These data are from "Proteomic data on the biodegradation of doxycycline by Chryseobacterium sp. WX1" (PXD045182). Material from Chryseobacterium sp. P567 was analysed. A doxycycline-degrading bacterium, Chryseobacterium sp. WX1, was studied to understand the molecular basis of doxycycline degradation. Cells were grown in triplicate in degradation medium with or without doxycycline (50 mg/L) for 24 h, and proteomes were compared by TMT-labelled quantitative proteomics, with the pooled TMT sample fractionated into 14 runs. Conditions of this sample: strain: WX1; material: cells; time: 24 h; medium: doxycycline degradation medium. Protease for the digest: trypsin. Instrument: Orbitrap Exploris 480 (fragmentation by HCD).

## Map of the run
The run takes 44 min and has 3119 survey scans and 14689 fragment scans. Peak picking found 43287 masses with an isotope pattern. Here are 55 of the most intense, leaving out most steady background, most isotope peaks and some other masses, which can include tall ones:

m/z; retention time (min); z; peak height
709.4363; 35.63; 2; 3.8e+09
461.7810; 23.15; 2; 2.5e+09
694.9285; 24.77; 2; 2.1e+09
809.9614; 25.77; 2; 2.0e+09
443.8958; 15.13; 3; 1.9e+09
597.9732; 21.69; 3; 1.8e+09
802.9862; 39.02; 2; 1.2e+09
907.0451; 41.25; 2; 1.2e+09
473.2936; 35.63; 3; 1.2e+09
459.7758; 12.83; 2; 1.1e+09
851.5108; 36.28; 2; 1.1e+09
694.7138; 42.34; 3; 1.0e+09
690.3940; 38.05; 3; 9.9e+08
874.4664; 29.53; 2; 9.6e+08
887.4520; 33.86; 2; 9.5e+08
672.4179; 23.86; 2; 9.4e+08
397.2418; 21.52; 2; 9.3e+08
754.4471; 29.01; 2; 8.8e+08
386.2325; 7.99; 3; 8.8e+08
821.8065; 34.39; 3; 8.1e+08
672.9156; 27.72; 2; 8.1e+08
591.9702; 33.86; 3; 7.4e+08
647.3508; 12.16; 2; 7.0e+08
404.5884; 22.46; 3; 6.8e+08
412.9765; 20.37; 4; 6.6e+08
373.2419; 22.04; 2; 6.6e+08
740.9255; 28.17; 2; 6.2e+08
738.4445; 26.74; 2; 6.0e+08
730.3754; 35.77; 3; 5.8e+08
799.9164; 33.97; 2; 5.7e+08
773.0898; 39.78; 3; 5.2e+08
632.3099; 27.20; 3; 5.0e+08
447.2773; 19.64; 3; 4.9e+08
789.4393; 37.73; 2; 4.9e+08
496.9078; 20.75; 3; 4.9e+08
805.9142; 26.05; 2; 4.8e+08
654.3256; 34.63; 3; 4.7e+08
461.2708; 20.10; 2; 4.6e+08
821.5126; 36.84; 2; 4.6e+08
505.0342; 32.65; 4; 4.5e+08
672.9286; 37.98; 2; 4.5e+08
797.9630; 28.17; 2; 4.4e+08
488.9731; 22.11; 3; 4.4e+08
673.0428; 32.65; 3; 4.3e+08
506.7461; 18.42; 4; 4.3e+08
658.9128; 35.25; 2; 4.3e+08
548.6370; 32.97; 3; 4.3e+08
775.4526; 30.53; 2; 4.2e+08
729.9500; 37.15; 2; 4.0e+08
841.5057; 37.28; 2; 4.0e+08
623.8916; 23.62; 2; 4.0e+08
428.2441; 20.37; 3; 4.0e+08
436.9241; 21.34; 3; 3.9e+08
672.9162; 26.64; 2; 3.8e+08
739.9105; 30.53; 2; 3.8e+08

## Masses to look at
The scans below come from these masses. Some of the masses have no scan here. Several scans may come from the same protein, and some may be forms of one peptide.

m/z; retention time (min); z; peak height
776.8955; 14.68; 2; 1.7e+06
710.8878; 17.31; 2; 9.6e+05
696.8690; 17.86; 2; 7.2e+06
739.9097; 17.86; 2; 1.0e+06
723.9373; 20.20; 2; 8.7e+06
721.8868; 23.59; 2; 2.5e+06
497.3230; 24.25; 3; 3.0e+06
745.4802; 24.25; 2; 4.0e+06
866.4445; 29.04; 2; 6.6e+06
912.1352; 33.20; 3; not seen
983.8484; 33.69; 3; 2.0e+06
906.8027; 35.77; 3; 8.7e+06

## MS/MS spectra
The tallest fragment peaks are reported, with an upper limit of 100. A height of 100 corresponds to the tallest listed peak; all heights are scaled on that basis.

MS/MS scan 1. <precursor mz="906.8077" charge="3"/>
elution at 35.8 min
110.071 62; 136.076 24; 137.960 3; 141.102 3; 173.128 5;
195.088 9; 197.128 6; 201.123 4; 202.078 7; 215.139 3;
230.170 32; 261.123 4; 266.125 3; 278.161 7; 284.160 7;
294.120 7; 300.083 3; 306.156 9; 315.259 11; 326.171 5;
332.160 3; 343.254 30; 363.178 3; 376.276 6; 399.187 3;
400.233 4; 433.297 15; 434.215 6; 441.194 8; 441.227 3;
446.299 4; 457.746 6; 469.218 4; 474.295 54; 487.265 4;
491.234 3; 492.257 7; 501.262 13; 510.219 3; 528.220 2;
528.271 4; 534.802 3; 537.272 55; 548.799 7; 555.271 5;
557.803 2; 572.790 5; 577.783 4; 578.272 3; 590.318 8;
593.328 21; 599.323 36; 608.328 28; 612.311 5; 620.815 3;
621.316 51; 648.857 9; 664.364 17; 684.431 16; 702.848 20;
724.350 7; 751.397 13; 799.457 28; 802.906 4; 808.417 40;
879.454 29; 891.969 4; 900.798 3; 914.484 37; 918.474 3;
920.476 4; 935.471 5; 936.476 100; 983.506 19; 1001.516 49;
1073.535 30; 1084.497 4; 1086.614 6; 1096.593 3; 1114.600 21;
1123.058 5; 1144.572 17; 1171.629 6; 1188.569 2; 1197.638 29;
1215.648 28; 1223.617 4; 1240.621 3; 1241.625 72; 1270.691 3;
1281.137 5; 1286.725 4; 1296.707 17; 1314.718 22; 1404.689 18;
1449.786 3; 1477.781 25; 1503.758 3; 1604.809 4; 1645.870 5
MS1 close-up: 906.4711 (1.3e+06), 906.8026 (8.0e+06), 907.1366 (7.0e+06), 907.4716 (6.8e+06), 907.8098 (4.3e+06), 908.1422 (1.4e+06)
Peak identities:
y8	936.476
y11	1241.625
imm. H	110.071
y9^2	537.272
b2	474.295
y11^2	621.316
b7	1001.516
y6	808.417
b6	914.484
cleaved tag	230.170
y9	1073.535
b1	343.254
b9-H2O	1197.638
y7	879.454
b9	1215.648
b5	799.457
b11	1477.781
imm. Y	136.076
b10	1314.718
y3	593.328
b8	1114.600
y12^2	702.848
b7-H2O	983.506
y12	1404.689
b10-H2O	1296.707
y10	1144.572
y4	664.364
b4	684.431
y2	433.297
y5	751.397
a1	315.259
int(PAH)	306.156
int(HG)	195.088
y1	376.276
int(PAHGA)	434.215
int(IT-H2O)	197.128
b13	1645.870
y20^2	1123.058
y10^2	572.790
y11-H2O^2	612.311
int(SI-CO)	173.128
int(PLD)	326.171
b15^2	920.476
y9-H2O^2	528.271
int(SI)	201.123
int(YP)	261.123
y14^2	802.906
y11-H2O	1223.617
y14	1604.809
a10	1286.725
int(YPAH)	469.218
a2	446.299
b14^2	891.969
a11	1449.786
int(PAHG)	363.178
int(AHG)	266.125
b8-H2O	1096.593
precursor-H2O^3	900.798
y13	1503.758
int(YPA)	332.160
int(PAHGAG)	491.234
y8-H2O	918.474
int(IT)	215.139
y21^2	1188.569
Top hit: (tmt)-IMPLDDSITVYPAHGAGSAC(cam)GK(tmt) (prob. 0.99)

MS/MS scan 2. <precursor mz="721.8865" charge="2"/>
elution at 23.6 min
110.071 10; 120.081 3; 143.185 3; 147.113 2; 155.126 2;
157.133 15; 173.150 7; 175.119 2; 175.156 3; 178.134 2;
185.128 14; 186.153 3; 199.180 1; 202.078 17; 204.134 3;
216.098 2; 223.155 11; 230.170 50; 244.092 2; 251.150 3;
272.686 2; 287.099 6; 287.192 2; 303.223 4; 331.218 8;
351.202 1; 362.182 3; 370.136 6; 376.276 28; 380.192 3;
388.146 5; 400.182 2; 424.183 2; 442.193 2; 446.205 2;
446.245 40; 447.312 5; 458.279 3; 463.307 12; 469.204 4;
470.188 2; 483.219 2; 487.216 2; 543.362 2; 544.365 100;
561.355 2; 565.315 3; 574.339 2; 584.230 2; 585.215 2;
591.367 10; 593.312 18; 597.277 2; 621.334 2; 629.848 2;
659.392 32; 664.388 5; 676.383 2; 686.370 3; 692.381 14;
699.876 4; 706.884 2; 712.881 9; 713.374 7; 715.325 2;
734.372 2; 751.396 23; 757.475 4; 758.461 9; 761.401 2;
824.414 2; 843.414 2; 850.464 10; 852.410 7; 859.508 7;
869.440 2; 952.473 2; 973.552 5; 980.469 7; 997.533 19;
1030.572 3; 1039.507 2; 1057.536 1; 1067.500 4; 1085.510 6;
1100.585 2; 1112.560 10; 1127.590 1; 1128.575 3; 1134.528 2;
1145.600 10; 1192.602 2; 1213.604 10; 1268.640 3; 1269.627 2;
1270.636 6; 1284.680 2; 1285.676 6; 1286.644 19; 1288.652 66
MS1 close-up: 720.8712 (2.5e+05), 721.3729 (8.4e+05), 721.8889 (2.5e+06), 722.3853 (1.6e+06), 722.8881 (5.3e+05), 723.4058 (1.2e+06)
Peak identities:
cleaved tag	230.170
b2	446.245
y1	376.276
y4	751.396
y6	997.533
b3	593.312
b4	692.381
y2	463.307
y3	591.367
y7	1112.560
y5	850.464
precursor-H2O^2	712.881
b1	331.218
b6	980.469
b5	852.410
precursor-NH3^2	713.374
a4	664.388
b7	1067.500
a1	303.223
a3	565.315
imm. F	120.081
a5	824.414
a6	952.473
y4-NH3	734.372
a7	1039.507
y3-NH3	574.339
Top hit: (tmt)-TDFVC(cam)QSK(tmt) (prob. 0.99)

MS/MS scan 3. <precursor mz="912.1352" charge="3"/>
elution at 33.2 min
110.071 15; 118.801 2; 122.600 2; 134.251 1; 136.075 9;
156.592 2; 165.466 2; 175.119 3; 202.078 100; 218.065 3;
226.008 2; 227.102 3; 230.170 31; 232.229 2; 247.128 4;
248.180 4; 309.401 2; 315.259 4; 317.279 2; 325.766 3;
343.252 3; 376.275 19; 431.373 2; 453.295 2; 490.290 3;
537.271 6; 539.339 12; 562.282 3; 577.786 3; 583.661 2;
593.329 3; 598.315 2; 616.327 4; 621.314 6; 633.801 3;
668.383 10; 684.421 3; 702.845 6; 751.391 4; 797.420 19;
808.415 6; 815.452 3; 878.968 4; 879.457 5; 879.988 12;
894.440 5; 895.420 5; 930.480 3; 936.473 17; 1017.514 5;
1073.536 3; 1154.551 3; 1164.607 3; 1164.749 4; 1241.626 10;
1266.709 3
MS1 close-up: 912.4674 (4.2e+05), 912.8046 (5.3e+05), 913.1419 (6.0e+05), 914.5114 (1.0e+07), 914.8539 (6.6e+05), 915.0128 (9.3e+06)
Compared with scan 1, this peptide measures about 15.98 Da heavier. Shared peaks include scan 1's y6, y7, y8, y9, y9^2, y11, y11^2 and y12^2. Shifted by that mass: scan 1's b2 to 490.290, b5 to 815.452, b6 to 930.480, b7 to 1017.514.
Peak identities:
cleaved tag	230.170
y1	376.275
y8	936.473
imm. H	110.071
y11	1241.626
imm. Y	136.075
y12^2	702.845
y11^2	621.314
y6	808.415
y9^2	537.271
y7	879.457
b7	1017.514
y16-NH3^2	894.440
y5	751.391
a1	315.259
b2	490.290
b5	815.452
b6	930.480
y3	593.329
b10-CH4SO	1266.709
y9	1073.536
b1	343.252
Top hit: (tmt)-IM(ox)PLDDSITVYPAHGAGSAC(cam)GK(tmt) (prob. 0.99)

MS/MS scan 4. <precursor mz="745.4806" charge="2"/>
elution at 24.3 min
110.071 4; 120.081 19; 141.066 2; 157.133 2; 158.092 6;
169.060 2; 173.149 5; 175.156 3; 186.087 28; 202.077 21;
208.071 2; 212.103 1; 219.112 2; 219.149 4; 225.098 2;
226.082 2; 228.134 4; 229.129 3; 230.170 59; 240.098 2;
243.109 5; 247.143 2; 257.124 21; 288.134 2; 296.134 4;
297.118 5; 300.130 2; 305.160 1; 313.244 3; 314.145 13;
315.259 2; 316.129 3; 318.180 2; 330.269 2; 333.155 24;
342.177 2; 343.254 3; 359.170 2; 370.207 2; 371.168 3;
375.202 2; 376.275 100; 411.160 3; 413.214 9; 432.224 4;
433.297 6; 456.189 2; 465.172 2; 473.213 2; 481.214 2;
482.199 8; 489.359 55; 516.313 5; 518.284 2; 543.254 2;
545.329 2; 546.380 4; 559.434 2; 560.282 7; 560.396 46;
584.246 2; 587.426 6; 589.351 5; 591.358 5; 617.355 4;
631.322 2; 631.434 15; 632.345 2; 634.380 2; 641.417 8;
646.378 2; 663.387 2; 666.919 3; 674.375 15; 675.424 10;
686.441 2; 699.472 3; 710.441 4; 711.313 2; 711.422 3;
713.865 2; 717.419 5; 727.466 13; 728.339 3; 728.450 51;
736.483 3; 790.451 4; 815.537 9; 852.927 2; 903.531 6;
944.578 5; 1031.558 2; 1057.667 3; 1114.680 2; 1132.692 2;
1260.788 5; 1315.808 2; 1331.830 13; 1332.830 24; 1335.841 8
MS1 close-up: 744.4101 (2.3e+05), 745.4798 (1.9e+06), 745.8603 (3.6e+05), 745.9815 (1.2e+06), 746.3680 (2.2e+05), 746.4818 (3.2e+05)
Peak identities:
y1	376.275
cleaved tag	230.170
y4	675.424
b3	815.537
b1	587.426
y2	433.297
y6	903.531
b4	944.578
y3	546.380
y5	790.451
b5	1057.667
precursor-H2O^2	736.483
a1	559.434
b6	1114.680
Top hit: (tmt)-K(tmt)IDEIGK(tmt) (prob. 0.98)

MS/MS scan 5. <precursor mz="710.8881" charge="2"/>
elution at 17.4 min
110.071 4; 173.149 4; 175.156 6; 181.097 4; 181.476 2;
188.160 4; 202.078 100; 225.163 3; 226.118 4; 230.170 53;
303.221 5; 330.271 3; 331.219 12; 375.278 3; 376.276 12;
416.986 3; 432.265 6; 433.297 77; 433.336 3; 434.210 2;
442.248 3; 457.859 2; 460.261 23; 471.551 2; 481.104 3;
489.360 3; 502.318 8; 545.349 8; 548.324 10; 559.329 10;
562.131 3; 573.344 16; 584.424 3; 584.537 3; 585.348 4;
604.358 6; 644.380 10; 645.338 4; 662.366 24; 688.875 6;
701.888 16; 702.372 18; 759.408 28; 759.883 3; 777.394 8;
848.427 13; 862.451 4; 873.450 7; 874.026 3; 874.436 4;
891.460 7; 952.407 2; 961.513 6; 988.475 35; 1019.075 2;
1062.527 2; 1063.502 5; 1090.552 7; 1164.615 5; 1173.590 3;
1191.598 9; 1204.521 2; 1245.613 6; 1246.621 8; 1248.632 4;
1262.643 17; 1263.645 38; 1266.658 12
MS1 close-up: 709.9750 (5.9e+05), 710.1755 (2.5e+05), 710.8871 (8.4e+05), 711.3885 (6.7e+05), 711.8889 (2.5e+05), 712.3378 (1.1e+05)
Peak identities:
y2	433.297
cleaved tag	230.170
b7	988.475
b5	759.408
y4	662.366
b2	460.261
precursor-NH3^2	702.372
precursor-H2O^2	701.888
b3	573.344
y6	848.427
b1	331.219
y1	376.276
b4	644.380
y3	548.324
y5	777.394
a3	545.349
y8	1090.552
b6	873.450
a2	432.265
y7	961.513
a1	303.221
y4-NH3	645.338
b2-H2O	442.248
Top hit: (tmt)-TEIADNN(deam)GK(tmt) (prob. 0.99)

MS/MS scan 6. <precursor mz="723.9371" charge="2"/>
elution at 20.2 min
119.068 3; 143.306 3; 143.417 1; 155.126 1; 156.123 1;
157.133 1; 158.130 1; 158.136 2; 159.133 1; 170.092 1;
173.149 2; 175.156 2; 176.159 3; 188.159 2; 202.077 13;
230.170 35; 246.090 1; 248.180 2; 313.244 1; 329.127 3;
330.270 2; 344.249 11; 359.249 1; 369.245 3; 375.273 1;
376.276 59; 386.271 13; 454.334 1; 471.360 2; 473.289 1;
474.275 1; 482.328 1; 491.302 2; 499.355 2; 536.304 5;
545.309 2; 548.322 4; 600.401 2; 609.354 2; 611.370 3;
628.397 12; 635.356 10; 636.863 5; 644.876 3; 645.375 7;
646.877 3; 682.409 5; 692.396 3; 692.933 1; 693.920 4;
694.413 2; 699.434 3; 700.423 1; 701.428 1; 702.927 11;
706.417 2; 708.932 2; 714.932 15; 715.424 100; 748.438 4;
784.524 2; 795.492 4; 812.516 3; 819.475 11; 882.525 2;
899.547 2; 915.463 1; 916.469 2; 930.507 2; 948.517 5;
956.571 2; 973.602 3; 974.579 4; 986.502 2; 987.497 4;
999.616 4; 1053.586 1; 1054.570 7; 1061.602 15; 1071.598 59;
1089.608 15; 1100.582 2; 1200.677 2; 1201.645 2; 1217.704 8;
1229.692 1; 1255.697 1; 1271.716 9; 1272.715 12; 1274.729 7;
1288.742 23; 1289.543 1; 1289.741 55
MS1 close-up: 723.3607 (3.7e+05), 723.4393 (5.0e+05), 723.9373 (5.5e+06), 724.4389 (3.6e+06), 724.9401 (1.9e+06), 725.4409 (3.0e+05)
Peak identities:
precursor-NH3^2	715.424
b8	1071.598
y1	376.276
cleaved tag	230.170
y8	1061.602
precursor-H2O^2	714.932
b1	386.271
b3	628.397
y6	819.475
y4	635.356
b8-NH3	1054.570
y7	948.517
b4-NH3	682.409
b8^2	536.304
b5-NH3	795.492
y5	748.438
y3	548.322
b3-NH3	611.370
b4	699.434
b5	812.516
a5	784.524
a3	600.401
b2	499.355
b6	899.547
y2	491.302
y7-H2O	930.507
b7	956.571
b6-NH3	882.525
a2	471.360
b2-NH3	482.328
y1-NH3	359.249
y2-NH3	474.275
y2-H2O	473.289
b8-H2O	1053.586
Top hit: (tmt)-RIEAISGDK(tmt) (prob. 0.99)

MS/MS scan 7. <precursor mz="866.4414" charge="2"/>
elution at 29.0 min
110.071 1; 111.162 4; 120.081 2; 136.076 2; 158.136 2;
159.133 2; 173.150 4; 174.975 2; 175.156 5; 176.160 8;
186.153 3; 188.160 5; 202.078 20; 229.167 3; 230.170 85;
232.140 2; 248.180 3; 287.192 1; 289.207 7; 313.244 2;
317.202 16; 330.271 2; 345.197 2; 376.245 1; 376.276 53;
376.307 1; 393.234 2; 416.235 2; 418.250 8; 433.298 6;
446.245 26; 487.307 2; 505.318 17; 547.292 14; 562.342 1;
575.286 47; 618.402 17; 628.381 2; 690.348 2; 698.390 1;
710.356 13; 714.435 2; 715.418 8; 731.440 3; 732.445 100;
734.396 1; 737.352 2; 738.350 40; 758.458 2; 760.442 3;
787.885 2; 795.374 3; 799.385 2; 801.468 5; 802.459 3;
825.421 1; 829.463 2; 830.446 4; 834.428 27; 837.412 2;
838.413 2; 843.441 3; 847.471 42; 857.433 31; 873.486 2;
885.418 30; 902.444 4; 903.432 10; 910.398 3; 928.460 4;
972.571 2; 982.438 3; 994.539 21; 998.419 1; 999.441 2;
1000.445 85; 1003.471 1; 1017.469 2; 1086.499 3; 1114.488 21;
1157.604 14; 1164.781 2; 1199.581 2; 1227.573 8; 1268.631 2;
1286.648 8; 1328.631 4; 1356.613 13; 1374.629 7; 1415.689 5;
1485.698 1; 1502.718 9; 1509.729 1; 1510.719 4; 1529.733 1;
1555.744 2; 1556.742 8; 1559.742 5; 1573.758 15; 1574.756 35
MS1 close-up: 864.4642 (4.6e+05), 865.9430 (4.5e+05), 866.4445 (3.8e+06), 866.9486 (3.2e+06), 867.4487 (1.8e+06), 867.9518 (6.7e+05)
Peak identities:
y4	732.445
b6	1000.445
cleaved tag	230.170
y1	376.276
b3	575.286
y5	847.471
b4	738.350
precursor-H2O^2	857.433
b5	885.418
b2	446.245
y6	994.539
b7	1114.488
y2	505.318
y3	618.402
b1	317.202
a3	547.292
y7	1157.604
b9	1356.613
a4	710.356
y8	1286.648
b8	1227.573
a2	418.250
y4-NH3	715.418
a1	289.207
y9	1415.689
y5-NH3	830.446
a7	1086.499
b6-H2O	982.438
y5-H2O	829.463
imm. Y	136.076
y4-H2O	714.435
a8	1199.581
y8-H2O	1268.631
y2-H2O	487.307
imm. F	120.081
Top hit: (tmt)-SEEYFN(deam)NIEK(tmt) (prob. 0.99)

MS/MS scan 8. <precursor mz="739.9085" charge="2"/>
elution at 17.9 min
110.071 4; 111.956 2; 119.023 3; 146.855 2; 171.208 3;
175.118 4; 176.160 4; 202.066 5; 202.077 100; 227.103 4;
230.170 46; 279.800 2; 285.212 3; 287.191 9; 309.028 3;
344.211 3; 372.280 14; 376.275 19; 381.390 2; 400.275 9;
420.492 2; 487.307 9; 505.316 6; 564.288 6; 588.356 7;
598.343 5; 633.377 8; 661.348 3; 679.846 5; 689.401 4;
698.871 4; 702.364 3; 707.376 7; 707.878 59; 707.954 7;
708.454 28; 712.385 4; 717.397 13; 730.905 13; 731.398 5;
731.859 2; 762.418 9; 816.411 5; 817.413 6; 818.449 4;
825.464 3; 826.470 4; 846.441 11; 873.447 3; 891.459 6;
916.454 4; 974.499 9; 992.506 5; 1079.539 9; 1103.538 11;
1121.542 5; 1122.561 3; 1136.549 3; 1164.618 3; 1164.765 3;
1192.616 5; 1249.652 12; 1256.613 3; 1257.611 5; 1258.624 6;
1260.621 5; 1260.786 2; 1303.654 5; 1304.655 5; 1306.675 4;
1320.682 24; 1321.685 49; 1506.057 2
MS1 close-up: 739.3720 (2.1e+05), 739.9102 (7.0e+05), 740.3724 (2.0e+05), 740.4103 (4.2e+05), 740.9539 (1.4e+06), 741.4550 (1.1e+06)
Peak identities:
cleaved tag	230.170
y1	376.275
a2	372.280
precursor-H2O^2	730.905
b5	717.397
b6	846.441
b8	1103.538
y7	1079.539
b2	400.275
y4	762.418
b7	974.499
b1	287.191
b3	487.307
y3	633.377
b4	588.356
y5	891.459
y2	505.316
y8	1192.616
y6	992.506
precursor-NH3^2	731.398
a6	818.449
a5	689.401
y5-H2O	873.447
Top hit: (tmt)-GLSTEEQEK(tmt) (prob. 0.99)

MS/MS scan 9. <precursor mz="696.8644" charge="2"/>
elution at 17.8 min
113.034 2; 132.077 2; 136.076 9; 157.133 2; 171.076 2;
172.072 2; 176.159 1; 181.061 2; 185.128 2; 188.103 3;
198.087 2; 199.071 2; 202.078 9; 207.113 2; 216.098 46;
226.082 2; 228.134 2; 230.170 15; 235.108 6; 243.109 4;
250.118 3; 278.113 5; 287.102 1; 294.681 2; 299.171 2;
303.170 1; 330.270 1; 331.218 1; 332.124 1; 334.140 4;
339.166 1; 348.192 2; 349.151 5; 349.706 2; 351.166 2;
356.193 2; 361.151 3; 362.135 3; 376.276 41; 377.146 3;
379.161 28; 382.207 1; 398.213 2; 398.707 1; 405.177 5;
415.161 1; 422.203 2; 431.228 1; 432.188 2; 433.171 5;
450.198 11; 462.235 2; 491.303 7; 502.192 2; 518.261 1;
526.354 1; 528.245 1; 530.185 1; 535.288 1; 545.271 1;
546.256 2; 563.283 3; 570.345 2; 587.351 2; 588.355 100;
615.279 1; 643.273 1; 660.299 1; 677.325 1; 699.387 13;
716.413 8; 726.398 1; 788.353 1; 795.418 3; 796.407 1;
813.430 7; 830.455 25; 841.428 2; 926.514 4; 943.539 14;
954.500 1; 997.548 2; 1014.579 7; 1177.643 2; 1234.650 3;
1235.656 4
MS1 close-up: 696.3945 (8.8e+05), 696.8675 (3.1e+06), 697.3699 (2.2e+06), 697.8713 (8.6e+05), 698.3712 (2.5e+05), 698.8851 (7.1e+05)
Peak identities:
y3	588.355
b2	216.098
y1	376.276
b3	379.161
y5	830.455
cleaved tag	230.170
y6	943.539
y4-NH3	699.387
b4	450.198
imm. Y	136.076
y4	716.413
y7	1014.579
y5-NH3	813.430
y2	491.303
int(YA)	235.108
int(NY)	278.113
int(NYA)	349.151
b4-NH3	433.171
int(NQ)	243.109
y6-NH3	926.514
b3-H2O	361.151
a2	188.103
b3-NH3	362.135
b5	563.283
int(NY-CO)	250.118
b4-H2O	432.188
int(NYAL)	462.235
int(YA-CO)	207.113
b2-NH3	199.071
int(AL-CO)	157.133
b2-H2O	198.087
y7-NH3	997.548
int(LNQ)	356.193
int(AL)	185.128
int(LN)	228.134
a4	422.203
int(YAL)	348.192
int(ALN)	299.171
a3	351.166
y3-H2O	570.345
y8	1177.643
b5-NH3	546.256
b5-H2O	545.271
b6-NH3	660.299
a5	535.288
b7-NH3	788.353
b6	677.325
Top hit: TNYALNQPDK(tmt) (prob. 0.90)

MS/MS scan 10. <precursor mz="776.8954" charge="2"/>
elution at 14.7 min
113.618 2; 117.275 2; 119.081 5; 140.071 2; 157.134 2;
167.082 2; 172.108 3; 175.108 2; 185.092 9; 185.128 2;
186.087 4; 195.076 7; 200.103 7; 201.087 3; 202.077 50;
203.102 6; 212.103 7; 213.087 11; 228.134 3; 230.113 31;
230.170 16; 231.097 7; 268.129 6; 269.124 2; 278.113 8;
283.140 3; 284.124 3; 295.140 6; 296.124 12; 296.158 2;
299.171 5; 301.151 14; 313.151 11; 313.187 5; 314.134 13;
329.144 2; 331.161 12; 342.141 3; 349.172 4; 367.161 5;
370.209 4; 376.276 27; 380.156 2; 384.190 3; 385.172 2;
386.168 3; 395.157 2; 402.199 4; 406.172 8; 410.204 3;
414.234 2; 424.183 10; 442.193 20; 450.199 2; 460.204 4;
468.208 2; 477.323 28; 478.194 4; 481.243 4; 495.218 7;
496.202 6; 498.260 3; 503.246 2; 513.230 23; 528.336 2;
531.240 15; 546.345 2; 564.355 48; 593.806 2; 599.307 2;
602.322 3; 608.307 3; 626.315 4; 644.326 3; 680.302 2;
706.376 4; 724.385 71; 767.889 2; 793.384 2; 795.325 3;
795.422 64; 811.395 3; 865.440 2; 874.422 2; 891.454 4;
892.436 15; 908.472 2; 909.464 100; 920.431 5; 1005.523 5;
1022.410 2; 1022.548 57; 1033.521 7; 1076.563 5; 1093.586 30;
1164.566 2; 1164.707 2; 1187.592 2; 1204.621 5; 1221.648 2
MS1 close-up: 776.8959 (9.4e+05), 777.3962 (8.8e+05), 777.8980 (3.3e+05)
Peak identities:
y6	909.464
y4	724.385
y5	795.422
y7	1022.548
y3	564.355
int(TQ)	230.113
y8	1093.586
y2	477.323
y1	376.276
b5-H2O	513.230
b4-H2O	442.193
cleaved tag	230.170
b5	531.240
y6-NH3	892.436
int(TQA)	301.151
b3-H2O	314.134
int(TTQ)	331.161
int(TTQ-H2O)	313.151
b2-H2O	213.087
int(QA)	200.103
b2	231.097
int(TQ-H2O)	212.103
a2	203.102
y7-NH3	1005.523
y8-NH3	1076.563
int(ALN)	299.171
y9-NH3	1204.621
int(QAL)	313.187
int(TTQA)	402.199
y4-H2O	706.376
b6-H2O	626.315
int(NA)	186.087
int(ALNA)	370.209
y6-H2O	891.454
b4	460.204
int(TQA-H2O)	283.140
int(LN)	228.134
y9-H2O^2	602.322
b6	644.326
int(QA-CO)	172.108
b8-H2O	811.395
int(TQAL)	414.234
a5	503.246
int(AL)	185.128
y9	1221.648
int(AL-CO)	157.134
y3-H2O	546.345
precursor-H2O^2	767.889
Top hit: ETTQALNAC(cam)STK(tmt) (prob. 0.99)

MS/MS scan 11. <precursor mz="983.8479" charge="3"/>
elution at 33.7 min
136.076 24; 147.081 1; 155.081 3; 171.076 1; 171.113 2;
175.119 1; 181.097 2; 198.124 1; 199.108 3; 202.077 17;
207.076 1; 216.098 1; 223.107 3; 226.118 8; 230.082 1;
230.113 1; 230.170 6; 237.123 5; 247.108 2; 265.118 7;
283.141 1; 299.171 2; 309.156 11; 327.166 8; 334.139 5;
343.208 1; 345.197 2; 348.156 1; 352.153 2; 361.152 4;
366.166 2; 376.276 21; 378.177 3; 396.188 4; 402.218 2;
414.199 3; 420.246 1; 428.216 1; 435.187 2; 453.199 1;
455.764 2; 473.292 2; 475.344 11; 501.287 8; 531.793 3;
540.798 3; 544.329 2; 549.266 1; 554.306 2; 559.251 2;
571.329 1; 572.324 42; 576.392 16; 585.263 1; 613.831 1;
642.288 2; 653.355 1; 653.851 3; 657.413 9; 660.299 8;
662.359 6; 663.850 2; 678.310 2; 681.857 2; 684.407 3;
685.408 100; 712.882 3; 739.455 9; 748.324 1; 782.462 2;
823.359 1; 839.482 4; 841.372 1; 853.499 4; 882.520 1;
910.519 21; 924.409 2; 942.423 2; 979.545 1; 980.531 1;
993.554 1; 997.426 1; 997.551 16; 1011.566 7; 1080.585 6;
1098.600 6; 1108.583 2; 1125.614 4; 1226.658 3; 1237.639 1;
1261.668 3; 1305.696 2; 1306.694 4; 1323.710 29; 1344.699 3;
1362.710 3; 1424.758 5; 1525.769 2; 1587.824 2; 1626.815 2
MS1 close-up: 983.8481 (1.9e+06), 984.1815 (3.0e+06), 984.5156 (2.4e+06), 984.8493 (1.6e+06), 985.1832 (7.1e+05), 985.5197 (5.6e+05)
Peak identities:
b5	685.408
b4	572.324
y10	1323.710
imm. Y	136.076
b8	910.519
y1	376.276
y3	576.392
y7	997.551
y2	475.344
int(PTQ-H2O)	309.156
a5	657.413
y4	739.455
int(PTQ)	327.166
b3	501.287
int(PGA)	226.118
int(YT)	265.118
b9	1011.566
b10-H2O	1080.585
cleaved tag	230.170
y10^2	662.359
b10	1098.600
int(YT-CO)	237.123
y11	1424.758
int(TSY-H2O)	334.139
y8	1125.614
b7	839.482
y5	853.499
y10-NH3	1306.694
int(PTQS)	414.199
int(PG)	155.081
b12-H2O	1344.699
b11	1261.668
y9	1226.658
b12	1362.710
int(TP)	199.108
y10-NH3^2	653.851
y11^2	712.882
int(VA)	171.113
y10-H2O	1305.696
int(TP-H2O)	181.097
int(YT-H2O)	247.108
y8-NH3	1108.583
int(TSY)	352.153
b14	1626.815
a3	473.292
y12	1587.824
b13	1525.769
y6^2	455.764
b2	402.218
b1	345.197
int(TYT)	366.166
a4	544.329
b6	782.462
y7-H2O	979.545
int(TQ)	230.113
int(QS)	216.098
int(TPTQ)	428.216
y10-H2O^2	653.355
y7-NH3	980.531
a8	882.520
int(TSYT)	453.199
int(PTQSGN)	585.263
b9-H2O	993.554
y9^2	613.831
int(TYT-H2O)	348.156
Top hit: (tmt)-DGVAIPGATSYTYTPTQSGNYTVK(tmt) (prob. 0.99)

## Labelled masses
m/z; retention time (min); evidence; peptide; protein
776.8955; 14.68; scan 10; ETTQALNAC(cam)STK(tmt); Gliding motility-associated C-terminal domain-containing protein (A0A411DHS2)
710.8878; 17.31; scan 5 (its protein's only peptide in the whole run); (tmt)-TEIADNN(deam)GK(tmt); TonB-dependent receptor (A0A411DQQ5) (rests on one peptide)
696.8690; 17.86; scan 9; TNYALNQPDK(tmt); MBL fold metallo-hydrolase (A0AAD0YX05)
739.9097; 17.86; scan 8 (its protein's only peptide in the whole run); (tmt)-GLSTEEQEK(tmt); Dyp-type peroxidase (A0A411DP59) (rests on one peptide)
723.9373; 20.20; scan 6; (tmt)-RIEAISGDK(tmt); alaS
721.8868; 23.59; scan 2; (tmt)-TDFVC(cam)QSK(tmt); MBL fold metallo-hydrolase (A0AAD0YX05)
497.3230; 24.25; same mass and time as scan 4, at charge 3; (tmt)-K(tmt)IDEIGK(tmt); Gliding motility-associated C-terminal domain-containing protein (A0A411DHS2)
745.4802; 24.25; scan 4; (tmt)-K(tmt)IDEIGK(tmt); Gliding motility-associated C-terminal domain-containing protein (A0A411DHS2)
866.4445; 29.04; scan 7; (tmt)-SEEYFN(deam)NIEK(tmt); alaS
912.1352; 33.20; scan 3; (tmt)-IM(ox)PLDDSITVYPAHGAGSAC(cam)GK(tmt); a variant or close relative of MBL fold metallo-hydrolase (A0AAD0YX05)
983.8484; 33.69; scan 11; (tmt)-DGVAIPGATSYTYTPTQSGNYTVK(tmt); Gliding motility-associated C-terminal domain-containing protein (A0A411DHS2)
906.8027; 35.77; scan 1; (tmt)-IMPLDDSITVYPAHGAGSAC(cam)GK(tmt); a variant or close relative of MBL fold metallo-hydrolase (A0AAD0YX05)

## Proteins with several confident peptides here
- Scans 1, 2, 3 and 9: 3 peptides of MBL fold metallo-hydrolase (EG352_14155, A0AAD0YX05, Chryseobacterium indologenes) or of its close relatives.
- Scans 4, 10 and 11: 3 peptides of Gliding motility-associated C-terminal domain-containing protein (EU348_01685, A0A411DHS2, Chryseobacterium indologenes). These scans cover residues 360-366, 493-516 and 538-549 of its 943 residues.
- Scans 6 and 7: 2 peptides of Alanine--tRNA ligase (alaS, A0AAD0Z382, Chryseobacterium indologenes). These scans cover residues 694-712 of its 867 residues.